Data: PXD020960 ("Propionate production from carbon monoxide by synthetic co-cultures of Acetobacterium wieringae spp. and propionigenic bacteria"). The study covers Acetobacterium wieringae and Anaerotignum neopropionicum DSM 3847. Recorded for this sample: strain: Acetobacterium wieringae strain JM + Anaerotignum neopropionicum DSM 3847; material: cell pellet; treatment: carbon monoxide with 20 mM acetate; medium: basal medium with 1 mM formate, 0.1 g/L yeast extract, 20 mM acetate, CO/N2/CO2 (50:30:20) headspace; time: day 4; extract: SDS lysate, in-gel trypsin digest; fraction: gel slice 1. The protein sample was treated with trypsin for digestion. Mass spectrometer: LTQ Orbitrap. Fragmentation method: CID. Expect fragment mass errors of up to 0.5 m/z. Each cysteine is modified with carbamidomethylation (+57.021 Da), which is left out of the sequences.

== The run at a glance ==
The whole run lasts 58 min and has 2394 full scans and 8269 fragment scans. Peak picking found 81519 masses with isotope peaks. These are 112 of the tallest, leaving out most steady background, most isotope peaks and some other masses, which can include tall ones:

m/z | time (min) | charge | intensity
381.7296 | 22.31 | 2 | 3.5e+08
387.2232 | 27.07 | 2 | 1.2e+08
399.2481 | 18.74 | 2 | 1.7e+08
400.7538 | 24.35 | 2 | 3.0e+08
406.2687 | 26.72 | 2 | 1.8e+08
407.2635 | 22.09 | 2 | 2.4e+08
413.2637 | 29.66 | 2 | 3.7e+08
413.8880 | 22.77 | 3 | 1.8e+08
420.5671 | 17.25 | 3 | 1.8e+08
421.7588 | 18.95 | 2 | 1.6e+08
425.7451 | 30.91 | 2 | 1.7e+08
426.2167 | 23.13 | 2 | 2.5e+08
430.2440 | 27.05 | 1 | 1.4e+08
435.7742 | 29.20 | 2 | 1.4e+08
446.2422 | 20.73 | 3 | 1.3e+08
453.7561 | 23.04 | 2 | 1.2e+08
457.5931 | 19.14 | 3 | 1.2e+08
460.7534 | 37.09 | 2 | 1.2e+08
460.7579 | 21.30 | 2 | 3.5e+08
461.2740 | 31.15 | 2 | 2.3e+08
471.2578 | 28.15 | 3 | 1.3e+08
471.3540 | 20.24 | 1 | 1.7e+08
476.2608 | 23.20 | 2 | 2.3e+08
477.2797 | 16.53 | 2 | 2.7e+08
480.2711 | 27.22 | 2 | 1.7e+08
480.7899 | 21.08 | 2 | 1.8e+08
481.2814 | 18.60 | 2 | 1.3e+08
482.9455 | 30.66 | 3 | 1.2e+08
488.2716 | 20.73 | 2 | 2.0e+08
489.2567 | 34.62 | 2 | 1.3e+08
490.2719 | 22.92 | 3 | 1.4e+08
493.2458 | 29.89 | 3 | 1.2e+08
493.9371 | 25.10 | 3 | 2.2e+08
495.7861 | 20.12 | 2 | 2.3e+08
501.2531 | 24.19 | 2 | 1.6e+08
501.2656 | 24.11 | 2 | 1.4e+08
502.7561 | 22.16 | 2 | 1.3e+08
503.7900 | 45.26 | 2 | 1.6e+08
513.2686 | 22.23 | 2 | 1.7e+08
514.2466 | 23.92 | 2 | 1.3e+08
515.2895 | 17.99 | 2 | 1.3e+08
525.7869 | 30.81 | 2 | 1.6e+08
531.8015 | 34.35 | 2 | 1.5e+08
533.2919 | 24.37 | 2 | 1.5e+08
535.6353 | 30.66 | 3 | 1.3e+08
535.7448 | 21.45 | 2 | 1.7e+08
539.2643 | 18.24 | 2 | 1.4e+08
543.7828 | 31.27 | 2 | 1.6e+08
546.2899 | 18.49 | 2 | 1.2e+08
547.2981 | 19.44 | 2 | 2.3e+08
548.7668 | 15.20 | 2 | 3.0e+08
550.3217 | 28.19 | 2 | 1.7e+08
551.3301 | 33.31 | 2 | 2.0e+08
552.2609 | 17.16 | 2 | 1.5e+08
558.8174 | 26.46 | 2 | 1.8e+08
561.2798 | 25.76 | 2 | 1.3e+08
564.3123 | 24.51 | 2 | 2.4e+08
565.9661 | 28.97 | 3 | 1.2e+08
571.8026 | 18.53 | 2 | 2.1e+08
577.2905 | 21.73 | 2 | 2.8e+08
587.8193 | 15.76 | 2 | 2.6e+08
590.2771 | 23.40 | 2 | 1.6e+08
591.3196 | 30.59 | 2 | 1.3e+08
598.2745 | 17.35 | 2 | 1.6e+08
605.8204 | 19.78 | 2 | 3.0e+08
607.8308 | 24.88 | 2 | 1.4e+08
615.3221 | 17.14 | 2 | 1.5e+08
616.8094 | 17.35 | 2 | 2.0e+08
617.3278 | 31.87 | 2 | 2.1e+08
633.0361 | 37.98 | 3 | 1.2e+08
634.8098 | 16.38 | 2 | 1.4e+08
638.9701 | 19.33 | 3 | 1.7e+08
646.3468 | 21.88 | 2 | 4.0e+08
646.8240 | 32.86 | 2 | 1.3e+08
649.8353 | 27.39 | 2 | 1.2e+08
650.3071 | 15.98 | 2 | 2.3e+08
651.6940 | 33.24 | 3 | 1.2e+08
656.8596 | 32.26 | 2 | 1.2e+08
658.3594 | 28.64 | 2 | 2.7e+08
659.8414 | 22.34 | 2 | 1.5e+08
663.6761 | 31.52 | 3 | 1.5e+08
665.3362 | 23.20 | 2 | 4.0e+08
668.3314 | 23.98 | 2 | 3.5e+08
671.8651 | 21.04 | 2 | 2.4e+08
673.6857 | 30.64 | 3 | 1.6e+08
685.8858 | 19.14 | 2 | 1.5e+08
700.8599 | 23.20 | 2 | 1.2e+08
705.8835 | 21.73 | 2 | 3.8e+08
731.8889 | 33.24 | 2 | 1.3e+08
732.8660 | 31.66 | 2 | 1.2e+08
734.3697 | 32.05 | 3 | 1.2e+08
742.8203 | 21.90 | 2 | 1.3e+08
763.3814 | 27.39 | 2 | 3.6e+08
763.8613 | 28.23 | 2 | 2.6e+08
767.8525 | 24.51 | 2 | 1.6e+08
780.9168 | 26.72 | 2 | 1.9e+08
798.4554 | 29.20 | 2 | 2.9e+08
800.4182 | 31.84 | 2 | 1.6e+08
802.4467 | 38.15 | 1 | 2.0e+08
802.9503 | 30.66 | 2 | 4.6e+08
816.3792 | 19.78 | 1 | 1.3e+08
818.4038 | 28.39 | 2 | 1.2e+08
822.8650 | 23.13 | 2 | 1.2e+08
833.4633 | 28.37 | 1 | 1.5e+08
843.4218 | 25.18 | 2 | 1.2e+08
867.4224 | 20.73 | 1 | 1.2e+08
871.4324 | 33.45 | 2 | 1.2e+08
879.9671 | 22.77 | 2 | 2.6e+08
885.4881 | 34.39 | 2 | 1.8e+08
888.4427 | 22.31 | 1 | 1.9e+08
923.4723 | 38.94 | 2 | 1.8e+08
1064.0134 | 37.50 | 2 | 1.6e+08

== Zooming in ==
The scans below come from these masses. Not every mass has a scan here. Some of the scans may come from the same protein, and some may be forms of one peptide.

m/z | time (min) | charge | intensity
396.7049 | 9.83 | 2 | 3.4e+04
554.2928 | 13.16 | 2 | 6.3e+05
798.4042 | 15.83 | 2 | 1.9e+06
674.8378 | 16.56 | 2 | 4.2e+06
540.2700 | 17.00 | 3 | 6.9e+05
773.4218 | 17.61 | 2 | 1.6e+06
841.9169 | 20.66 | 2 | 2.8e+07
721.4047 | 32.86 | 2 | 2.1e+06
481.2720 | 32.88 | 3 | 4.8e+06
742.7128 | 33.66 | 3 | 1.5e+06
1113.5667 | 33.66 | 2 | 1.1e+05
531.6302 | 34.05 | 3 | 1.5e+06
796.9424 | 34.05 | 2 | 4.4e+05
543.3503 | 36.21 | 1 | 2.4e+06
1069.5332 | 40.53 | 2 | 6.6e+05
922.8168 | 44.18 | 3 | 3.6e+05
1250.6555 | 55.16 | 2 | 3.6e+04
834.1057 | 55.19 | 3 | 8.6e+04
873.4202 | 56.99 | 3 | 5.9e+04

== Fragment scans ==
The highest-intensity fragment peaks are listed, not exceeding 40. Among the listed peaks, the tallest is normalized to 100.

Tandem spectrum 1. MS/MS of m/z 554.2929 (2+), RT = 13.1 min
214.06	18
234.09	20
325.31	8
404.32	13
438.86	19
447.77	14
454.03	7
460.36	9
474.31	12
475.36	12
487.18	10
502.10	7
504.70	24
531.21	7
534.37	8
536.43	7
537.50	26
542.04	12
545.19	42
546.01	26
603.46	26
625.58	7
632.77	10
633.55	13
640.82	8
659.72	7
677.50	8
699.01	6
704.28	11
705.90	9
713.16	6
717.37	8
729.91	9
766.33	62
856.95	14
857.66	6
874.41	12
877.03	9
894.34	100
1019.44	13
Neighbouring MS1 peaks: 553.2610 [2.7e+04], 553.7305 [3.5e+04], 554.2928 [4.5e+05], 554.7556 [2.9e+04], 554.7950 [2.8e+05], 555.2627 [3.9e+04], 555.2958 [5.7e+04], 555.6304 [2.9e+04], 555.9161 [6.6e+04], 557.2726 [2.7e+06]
Suggested sequence: VNQYQAGISK
Match probability: 0.99
Source protein: Small ribosomal subunit protein uS3 (rpsC, A0A1F2PKD2)
Marked peaks:
| m/z | ion |
|---|---|
| 894.34 | y8 |
| 766.33 | y7 |
| 545.19 | parent-H2O++ |
| 603.46 | y6 |
| 504.70 | y9++ |
| 234.09 | y2 |
| 438.86 | y8-H2O++ |
| 214.06 | b2 |
| 447.77 | y8++ |
| 404.32 | y4 |
| 475.36 | y5 |
| 874.41 | b8 |
| 704.28 | b6 |
| 487.18 | b4-H2O |

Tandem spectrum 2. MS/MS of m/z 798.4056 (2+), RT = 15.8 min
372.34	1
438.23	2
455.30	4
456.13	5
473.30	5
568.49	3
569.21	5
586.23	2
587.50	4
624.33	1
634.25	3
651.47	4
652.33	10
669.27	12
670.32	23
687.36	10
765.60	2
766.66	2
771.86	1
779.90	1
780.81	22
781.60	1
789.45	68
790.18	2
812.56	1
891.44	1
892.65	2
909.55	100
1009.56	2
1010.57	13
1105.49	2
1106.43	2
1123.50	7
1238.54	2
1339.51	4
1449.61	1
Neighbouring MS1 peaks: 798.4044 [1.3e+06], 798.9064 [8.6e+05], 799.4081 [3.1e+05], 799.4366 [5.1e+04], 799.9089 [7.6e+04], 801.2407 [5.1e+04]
Suggested sequence: QQTDLTPPQNPTQK
Match probability: 0.99
Source protein: Amino acid adenylation domain-containing protein (FXB42_11070, A0A5D0WL76)
Marked peaks:
| m/z | ion |
|---|---|
| 909.55 | y8 |
| 789.45 | parent-H2O++ |
| 670.32 | b6-NH3 |
| 1010.57 | y9 |
| 669.27 | b6-H2O |
| 687.36 | b6 |
| 587.50 | y5 |
| 1339.51 | y12 |
| 568.49 | b5-H2O |
| 1009.56 | b9 |

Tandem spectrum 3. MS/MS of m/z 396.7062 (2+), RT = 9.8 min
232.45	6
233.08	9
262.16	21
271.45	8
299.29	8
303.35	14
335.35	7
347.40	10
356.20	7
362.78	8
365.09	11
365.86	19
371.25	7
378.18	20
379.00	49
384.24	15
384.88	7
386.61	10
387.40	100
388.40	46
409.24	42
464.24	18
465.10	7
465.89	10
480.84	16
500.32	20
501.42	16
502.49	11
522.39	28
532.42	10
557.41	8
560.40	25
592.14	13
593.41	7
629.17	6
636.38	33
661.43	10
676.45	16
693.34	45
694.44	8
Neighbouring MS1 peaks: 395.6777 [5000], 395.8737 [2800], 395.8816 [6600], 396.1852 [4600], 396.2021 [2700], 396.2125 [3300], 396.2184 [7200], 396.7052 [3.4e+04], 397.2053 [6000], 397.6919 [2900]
Suggested sequence: VGNLM(ox)SR
Match probability: 0.99
Source protein: Amino acid adenylation domain-containing protein (FXB42_11070, A0A5D0WL76)
Marked peaks:
| m/z | ion |
|---|---|
| 387.40 | parent-H2O++ |
| 693.34 | y6 |
| 409.24 | y3 |
| 636.38 | y5 |
| 522.39 | y4 |
| 262.16 | y2 |
| 384.24 | b4 |
| 347.40 | y6++ |
| 694.44 | y6 iso1 |
| 356.20 | a4 |

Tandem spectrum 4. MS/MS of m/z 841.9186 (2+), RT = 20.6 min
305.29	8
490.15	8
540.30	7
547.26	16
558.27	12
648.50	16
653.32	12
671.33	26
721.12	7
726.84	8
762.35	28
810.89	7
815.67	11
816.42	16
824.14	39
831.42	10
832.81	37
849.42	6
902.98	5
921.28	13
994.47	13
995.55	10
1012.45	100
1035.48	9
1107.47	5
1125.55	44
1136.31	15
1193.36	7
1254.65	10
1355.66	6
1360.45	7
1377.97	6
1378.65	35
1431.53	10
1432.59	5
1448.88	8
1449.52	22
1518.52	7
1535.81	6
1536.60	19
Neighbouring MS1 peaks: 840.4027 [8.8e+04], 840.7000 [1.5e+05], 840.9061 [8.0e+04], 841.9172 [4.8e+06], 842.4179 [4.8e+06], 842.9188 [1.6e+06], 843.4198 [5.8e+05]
Suggested sequence: no reliable match

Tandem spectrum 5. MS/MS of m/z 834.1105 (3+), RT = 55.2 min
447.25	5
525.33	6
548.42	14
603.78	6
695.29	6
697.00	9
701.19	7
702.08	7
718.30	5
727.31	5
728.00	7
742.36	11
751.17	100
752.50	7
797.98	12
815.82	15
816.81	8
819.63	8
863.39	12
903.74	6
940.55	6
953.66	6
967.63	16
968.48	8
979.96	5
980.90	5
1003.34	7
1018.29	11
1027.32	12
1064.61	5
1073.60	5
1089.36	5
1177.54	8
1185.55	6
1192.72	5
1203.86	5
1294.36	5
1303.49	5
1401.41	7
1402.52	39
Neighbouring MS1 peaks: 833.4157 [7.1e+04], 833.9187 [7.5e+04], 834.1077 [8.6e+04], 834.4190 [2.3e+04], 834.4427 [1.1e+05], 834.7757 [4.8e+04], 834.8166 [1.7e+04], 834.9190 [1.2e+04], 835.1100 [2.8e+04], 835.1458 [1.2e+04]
Suggested sequence: IIQGLGLGVEILDANMDSLTGNEK
Match probability: 0.90
Source protein: ATP-binding cassette domain-containing protein (ybiT_1, A0A1F2PLZ7)
Marked peaks:
| m/z | ion |
|---|---|
| 548.42 | y5 |
| 863.39 | y8 |
| 1027.32 | b20++ |
| 697.00 | b14++ |
| 819.63 | b16++ |
| 1177.54 | b23++ |
| 752.50 | b8 |
| 903.74 | y17++ |
| 525.33 | b5 |
| 1073.60 | y21++ |
| 1064.61 | y21-H2O++ |
| 447.25 | y4 |

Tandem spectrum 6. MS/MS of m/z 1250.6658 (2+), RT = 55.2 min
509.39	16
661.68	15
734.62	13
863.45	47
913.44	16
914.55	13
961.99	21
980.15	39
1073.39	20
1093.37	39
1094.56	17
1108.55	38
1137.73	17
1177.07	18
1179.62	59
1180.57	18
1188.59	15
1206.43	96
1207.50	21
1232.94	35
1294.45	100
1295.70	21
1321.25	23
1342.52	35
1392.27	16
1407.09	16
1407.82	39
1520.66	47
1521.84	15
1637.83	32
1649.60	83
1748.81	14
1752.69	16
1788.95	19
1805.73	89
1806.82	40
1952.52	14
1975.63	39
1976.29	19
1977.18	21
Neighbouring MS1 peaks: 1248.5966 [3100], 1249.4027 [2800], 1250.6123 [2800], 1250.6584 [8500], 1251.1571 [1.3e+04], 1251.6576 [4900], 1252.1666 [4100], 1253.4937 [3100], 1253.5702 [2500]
Suggested sequence: IIQGLGLGVEILDANMDSLTGNEK
Match probability: 0.90
Source protein: ATP-binding cassette domain-containing protein (ybiT_1, A0A1F2PLZ7)
Marked peaks:
| m/z | ion |
|---|---|
| 1294.45 | y12 |
| 1206.43 | b12 |
| 1805.73 | y17 |
| 1649.60 | y15 |
| 1179.62 | y11 |
| 863.45 | y8 |
| 1520.66 | y14 |
| 1806.82 | y17 iso1 |
| 1093.37 | b11 |
| 1407.82 | y13 |
| 1975.63 | y19 |
| 1108.55 | y10 |
| 1637.83 | b16 |
| 1207.50 | b12 iso1 |
| 1073.39 | y21++ |
| 1180.57 | y11 iso1 |
| 1094.56 | b11 iso1 |
| 1137.73 | y22++ |
| 1752.69 | b17 |
| 1188.59 | b12-H2O |
| 1521.84 | y14 iso1 |
| 1748.81 | y16 |
| 734.62 | b8-H2O |

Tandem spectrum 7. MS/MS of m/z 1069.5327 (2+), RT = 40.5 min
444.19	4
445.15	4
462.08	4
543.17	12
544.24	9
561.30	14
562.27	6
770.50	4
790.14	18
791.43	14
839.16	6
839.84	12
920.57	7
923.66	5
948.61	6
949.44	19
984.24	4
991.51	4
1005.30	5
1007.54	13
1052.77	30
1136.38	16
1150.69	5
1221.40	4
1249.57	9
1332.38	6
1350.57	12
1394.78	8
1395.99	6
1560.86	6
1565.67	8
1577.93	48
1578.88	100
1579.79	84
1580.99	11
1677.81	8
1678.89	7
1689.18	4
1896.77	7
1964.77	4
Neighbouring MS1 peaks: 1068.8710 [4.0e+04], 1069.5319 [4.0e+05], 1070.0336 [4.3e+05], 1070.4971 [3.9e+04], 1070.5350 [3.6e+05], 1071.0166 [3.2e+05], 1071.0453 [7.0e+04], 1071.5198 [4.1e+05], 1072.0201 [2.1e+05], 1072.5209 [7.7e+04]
Suggested sequence: TAAAFVPSPFASGPDDGVLYR
Match probability: 0.60
Source protein: Amino acid adenylation domain-containing protein (FXB42_11070, A0A5D0WL76), if the peptide is right
Marked peaks:
| m/z | ion |
|---|---|
| 1577.93 | y15 |
| 561.30 | b6 |
| 543.17 | b6-H2O |
| 839.16 | y16++ |
| 562.27 | b6 iso1 |
| 445.15 | b5-NH3 |
| 444.19 | b5-H2O |
| 991.51 | y9 |
| 462.08 | b5 |

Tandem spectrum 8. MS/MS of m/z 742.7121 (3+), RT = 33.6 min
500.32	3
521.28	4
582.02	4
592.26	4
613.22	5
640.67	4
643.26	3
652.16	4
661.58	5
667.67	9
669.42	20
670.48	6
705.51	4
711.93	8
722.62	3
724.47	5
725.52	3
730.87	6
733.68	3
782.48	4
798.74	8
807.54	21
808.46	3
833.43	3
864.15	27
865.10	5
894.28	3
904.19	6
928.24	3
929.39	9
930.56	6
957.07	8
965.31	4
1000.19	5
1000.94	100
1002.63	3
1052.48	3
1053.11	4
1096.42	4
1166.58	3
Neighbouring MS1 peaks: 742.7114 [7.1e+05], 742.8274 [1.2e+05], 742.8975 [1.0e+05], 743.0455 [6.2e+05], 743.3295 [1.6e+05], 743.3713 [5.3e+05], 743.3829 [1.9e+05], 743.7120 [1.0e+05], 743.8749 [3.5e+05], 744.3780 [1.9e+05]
Suggested sequence: ILSGEIEPSTGNVFIPEHMR
Match probability: 0.90
Source protein: ATP-binding cassette domain-containing protein (ybiT_1, A0A1F2PLZ7)
Marked peaks:
| m/z | ion |
|---|---|
| 1000.94 | y18++ |
| 864.15 | y15++ |
| 807.54 | y14++ |
| 669.42 | y5 |
| 929.39 | y7 |
| 667.67 | y18+++ |
| 957.07 | y17++ |
| 670.48 | y5 iso1 |
| 930.56 | y7 iso1 |
| 613.22 | b6 |
| 724.47 | b7-H2O |
| 782.48 | y6 |
| 500.32 | b5 |
| 725.52 | b7-H2O iso1 |

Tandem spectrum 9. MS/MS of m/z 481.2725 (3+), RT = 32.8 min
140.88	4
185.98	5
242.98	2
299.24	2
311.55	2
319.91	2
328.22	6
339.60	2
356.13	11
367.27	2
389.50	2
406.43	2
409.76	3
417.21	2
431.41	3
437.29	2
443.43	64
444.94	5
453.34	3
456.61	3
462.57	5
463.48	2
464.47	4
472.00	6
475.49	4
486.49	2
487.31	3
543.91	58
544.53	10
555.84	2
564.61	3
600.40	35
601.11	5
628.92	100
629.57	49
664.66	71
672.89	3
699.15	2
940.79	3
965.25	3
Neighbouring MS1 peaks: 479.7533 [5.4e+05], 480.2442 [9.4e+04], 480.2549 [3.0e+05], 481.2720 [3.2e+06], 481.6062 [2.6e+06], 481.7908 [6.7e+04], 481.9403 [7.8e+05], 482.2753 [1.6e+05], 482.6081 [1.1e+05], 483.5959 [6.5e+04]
Suggested sequence: GGAGIDALRLELEK
Match probability: 0.99
Source protein: Small ribosomal subunit protein uS3 (rpsC, A0A1F2PKD2)
Marked peaks:
| m/z | ion |
|---|---|
| 628.92 | y11++ |
| 664.66 | y12++ |
| 443.43 | y12+++ |
| 543.91 | y9++ |
| 600.40 | y10++ |
| 356.13 | b5 |
| 185.98 | b3 |
| 475.49 | parent-H2O+++ |
| 486.49 | y8++ |
| 242.98 | b4 |

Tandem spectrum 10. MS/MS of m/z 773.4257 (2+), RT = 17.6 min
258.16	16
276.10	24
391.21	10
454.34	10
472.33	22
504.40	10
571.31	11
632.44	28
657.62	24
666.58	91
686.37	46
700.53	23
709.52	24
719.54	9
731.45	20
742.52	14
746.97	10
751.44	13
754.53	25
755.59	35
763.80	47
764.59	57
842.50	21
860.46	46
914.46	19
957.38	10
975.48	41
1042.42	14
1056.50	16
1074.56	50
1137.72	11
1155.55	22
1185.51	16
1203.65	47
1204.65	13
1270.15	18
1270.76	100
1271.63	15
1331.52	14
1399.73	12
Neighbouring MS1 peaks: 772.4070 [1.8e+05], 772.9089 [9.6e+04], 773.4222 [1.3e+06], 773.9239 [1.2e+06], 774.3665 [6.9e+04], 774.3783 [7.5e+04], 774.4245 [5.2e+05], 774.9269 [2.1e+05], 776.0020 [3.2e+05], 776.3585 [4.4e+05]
Suggested sequence: AAEEAVFLPNLLMK
Match probability: 0.60
Source protein: Mobilization protein A (mobA_2, A0A136WGM1, Anaerotignum neopropionicum), if the peptide is right
Marked peaks:
| m/z | ion |
|---|---|
| 764.59 | parent-H2O++ |
| 1074.56 | y9 |
| 975.48 | y8 |
| 472.33 | b5 |
| 1155.55 | b11 |
| 1042.42 | b10 |
| 1399.73 | b13 |
| 571.31 | b6 |
| 391.21 | y3 |
| 504.40 | y4 |

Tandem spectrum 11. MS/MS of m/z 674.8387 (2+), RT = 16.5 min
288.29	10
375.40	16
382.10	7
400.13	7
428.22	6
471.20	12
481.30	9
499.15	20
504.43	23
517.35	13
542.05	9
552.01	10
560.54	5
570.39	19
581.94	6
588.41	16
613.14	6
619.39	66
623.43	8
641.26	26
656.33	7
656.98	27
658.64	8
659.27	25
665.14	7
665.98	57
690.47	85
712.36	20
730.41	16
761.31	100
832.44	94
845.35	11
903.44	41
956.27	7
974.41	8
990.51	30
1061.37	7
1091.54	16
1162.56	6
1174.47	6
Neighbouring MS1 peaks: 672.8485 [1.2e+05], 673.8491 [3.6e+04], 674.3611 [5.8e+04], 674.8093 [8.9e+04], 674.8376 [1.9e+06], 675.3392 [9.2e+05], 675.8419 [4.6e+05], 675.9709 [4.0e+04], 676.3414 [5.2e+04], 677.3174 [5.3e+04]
Suggested sequence: VSATSAAAADESLR
Match probability: 0.99
Source protein: Amino acid adenylation domain-containing protein (FXB42_11070, A0A5D0WL76)
Marked peaks:
| m/z | ion |
|---|---|
| 761.31 | y7 |
| 832.44 | y8 |
| 690.47 | y6 |
| 619.39 | y5 |
| 665.98 | parent-H2O++ |
| 903.44 | y9 |
| 990.51 | y10 |
| 641.26 | b8-H2O |
| 659.27 | b8 |
| 504.43 | y4 |
| 712.36 | b9-H2O |
| 499.15 | b6-H2O |
| 570.39 | b7-H2O |
| 588.41 | b7 |
| 375.40 | y3 |
| 730.41 | b9 |
| 1091.54 | y11 |
| 517.35 | b6 |
| 845.35 | b10 |
| 288.29 | y2 |
| 974.41 | b11 |
| 1061.37 | b12 |
| 581.94 | y12++ |
| 1162.56 | y12 |
| 428.22 | b5-H2O |
| 1174.47 | b13 |

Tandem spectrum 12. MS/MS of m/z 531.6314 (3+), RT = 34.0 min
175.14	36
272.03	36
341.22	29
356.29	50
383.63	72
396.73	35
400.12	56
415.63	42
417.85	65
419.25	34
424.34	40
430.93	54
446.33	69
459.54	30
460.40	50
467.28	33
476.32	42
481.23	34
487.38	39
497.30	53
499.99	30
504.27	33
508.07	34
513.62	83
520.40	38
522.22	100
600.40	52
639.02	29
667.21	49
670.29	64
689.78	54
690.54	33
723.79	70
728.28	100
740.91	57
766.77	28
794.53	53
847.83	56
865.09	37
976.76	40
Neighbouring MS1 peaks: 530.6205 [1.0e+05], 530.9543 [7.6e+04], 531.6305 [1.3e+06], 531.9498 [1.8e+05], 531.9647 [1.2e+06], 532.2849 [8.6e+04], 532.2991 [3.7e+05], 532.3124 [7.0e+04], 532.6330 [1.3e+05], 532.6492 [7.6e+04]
Suggested sequence: VGDHASNIAQGILGLK
Match probability: 0.98
Source protein: Na/Pi cotransporter family protein (FXB42_08580, A0A5D0WNT8)
Marked peaks:
| m/z | ion |
|---|---|
| 728.28 | y7 |
| 513.62 | y10++ |
| 723.79 | b15++ |
| 400.12 | y8++ |
| 497.30 | b10++ |
| 600.40 | y6 |
| 667.21 | b14++ |
| 272.03 | b3 |
| 341.22 | b7++ |
| 639.02 | b13++ |

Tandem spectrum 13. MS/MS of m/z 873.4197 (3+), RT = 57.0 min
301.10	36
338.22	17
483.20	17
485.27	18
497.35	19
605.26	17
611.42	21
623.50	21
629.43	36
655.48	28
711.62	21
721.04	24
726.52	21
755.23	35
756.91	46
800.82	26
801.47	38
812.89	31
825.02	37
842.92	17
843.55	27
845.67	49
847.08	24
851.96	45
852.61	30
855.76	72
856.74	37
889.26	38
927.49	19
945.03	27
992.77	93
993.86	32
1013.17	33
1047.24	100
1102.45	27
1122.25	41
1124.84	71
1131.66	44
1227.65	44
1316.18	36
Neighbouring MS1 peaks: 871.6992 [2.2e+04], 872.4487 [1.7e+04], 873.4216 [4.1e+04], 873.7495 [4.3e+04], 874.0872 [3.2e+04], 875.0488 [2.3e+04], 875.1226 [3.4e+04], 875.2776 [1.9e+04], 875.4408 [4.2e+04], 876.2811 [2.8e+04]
Suggested sequence: YM(ox)LSDSAADILLYVDDYQHLTR
Match probability: 0.50
Source protein: Amino acid adenylation domain-containing protein (FXB42_11070, A0A5D0WL76), if the peptide is right
Marked peaks:
| m/z | ion |
|---|---|
| 1047.24 | b18++ or y8 |
| 825.02 | y13++ |
| 655.48 | b12++ or y10++ |
| 711.62 | y11++ |
| 726.52 | y19-H2O+++ |
| 483.20 | a4 |

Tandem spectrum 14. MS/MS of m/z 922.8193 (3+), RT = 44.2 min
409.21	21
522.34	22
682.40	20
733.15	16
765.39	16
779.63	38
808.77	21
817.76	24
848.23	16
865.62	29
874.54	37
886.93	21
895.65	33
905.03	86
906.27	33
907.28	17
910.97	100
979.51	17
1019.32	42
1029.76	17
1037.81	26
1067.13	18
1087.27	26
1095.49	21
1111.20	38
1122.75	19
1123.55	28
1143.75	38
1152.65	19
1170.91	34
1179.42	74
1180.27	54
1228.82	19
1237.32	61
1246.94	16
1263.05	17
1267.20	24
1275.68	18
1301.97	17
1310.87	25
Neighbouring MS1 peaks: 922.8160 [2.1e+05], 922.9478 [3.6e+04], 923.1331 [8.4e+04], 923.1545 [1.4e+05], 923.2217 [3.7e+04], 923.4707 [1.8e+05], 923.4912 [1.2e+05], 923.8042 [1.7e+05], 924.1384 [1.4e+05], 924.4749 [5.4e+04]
Suggested sequence: VLDQPTNHLDLESITAVNNGLIDFK
Match probability: 0.55
Source protein: ATP-binding cassette domain-containing protein (ybiT_1, A0A1F2PLZ7), if the peptide is right
Marked peaks:
| m/z | ion |
|---|---|
| 1179.42 | b22++ |
| 1237.32 | b23++ |
| 1019.32 | y9 |
| 874.54 | b16++ |
| 1123.55 | b21++ |
| 1037.81 | b19++ |
| 1310.87 | b24++ |
| 817.76 | y15++ |
| 522.34 | y4 |
| 409.21 | y3 |

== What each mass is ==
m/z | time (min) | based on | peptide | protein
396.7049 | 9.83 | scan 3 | VGNLM(ox)SR | Amino acid adenylation domain-containing protein (A0A5D0WL76)
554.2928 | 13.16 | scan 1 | VNQYQAGISK | rpsC
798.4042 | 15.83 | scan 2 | QQTDLTPPQNPTQK | Amino acid adenylation domain-containing protein (A0A5D0WL76)
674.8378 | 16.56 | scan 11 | VSATSAAAADESLR | Amino acid adenylation domain-containing protein (A0A5D0WL76)
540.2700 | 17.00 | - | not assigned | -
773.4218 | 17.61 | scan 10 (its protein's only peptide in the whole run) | AAEEAVFLPNLLMK (uncertain) | Mobilization protein A (A0A136WGM1), if the peptide is right (rests on one peptide)
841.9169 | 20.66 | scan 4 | not assigned | -
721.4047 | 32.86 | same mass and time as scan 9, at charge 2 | GGAGIDALRLELEK | rpsC
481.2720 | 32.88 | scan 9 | GGAGIDALRLELEK | rpsC
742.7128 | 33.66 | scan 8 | ILSGEIEPSTGNVFIPEHMR | ATP-binding cassette domain-containing protein (A0A1F2PLZ7)
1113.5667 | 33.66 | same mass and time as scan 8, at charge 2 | ILSGEIEPSTGNVFIPEHMR | ATP-binding cassette domain-containing protein (A0A1F2PLZ7)
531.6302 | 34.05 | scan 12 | VGDHASNIAQGILGLK | Na/Pi cotransporter family protein (A0A5D0WNT8)
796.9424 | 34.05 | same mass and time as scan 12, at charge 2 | VGDHASNIAQGILGLK | Na/Pi cotransporter family protein (A0A5D0WNT8)
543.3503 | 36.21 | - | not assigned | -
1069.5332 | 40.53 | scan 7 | TAAAFVPSPFASGPDDGVLYR (uncertain) | Amino acid adenylation domain-containing protein (A0A5D0WL76), if the peptide is right
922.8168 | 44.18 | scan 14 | VLDQPTNHLDLESITAVNNGLIDFK (uncertain) | ATP-binding cassette domain-containing protein (A0A1F2PLZ7), if the peptide is right
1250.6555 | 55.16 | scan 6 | IIQGLGLGVEILDANMDSLTGNEK | ATP-binding cassette domain-containing protein (A0A1F2PLZ7)
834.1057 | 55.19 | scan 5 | IIQGLGLGVEILDANMDSLTGNEK | ATP-binding cassette domain-containing protein (A0A1F2PLZ7)
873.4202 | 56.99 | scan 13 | YM(ox)LSDSAADILLYVDDYQHLTR (uncertain) | Amino acid adenylation domain-containing protein (A0A5D0WL76), if the peptide is right

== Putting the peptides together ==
- Scans 1 and 9: 2 peptides of Small ribosomal subunit protein uS3 (rpsC, A0A1F2PKD2). These scans cover residues 45-54 and 80-93 of its 241 residues.
- Scans 2, 3 and 11: 3 peptides of Amino acid adenylation domain-containing protein (FXB42_11070, A0A5D0WL76). These scans cover residues 63-76, 794-807 and 2106-2112 of its 2285 residues. Scans 7 and 13 may belong here too.
- Scans 5, 6 and 8: 2 peptides of ATP-binding cassette domain-containing protein (ybiT_1, A0A1F2PLZ7). These scans cover residues 46-65 and 138-161 of its 531 residues. Scan 14 may belong here too.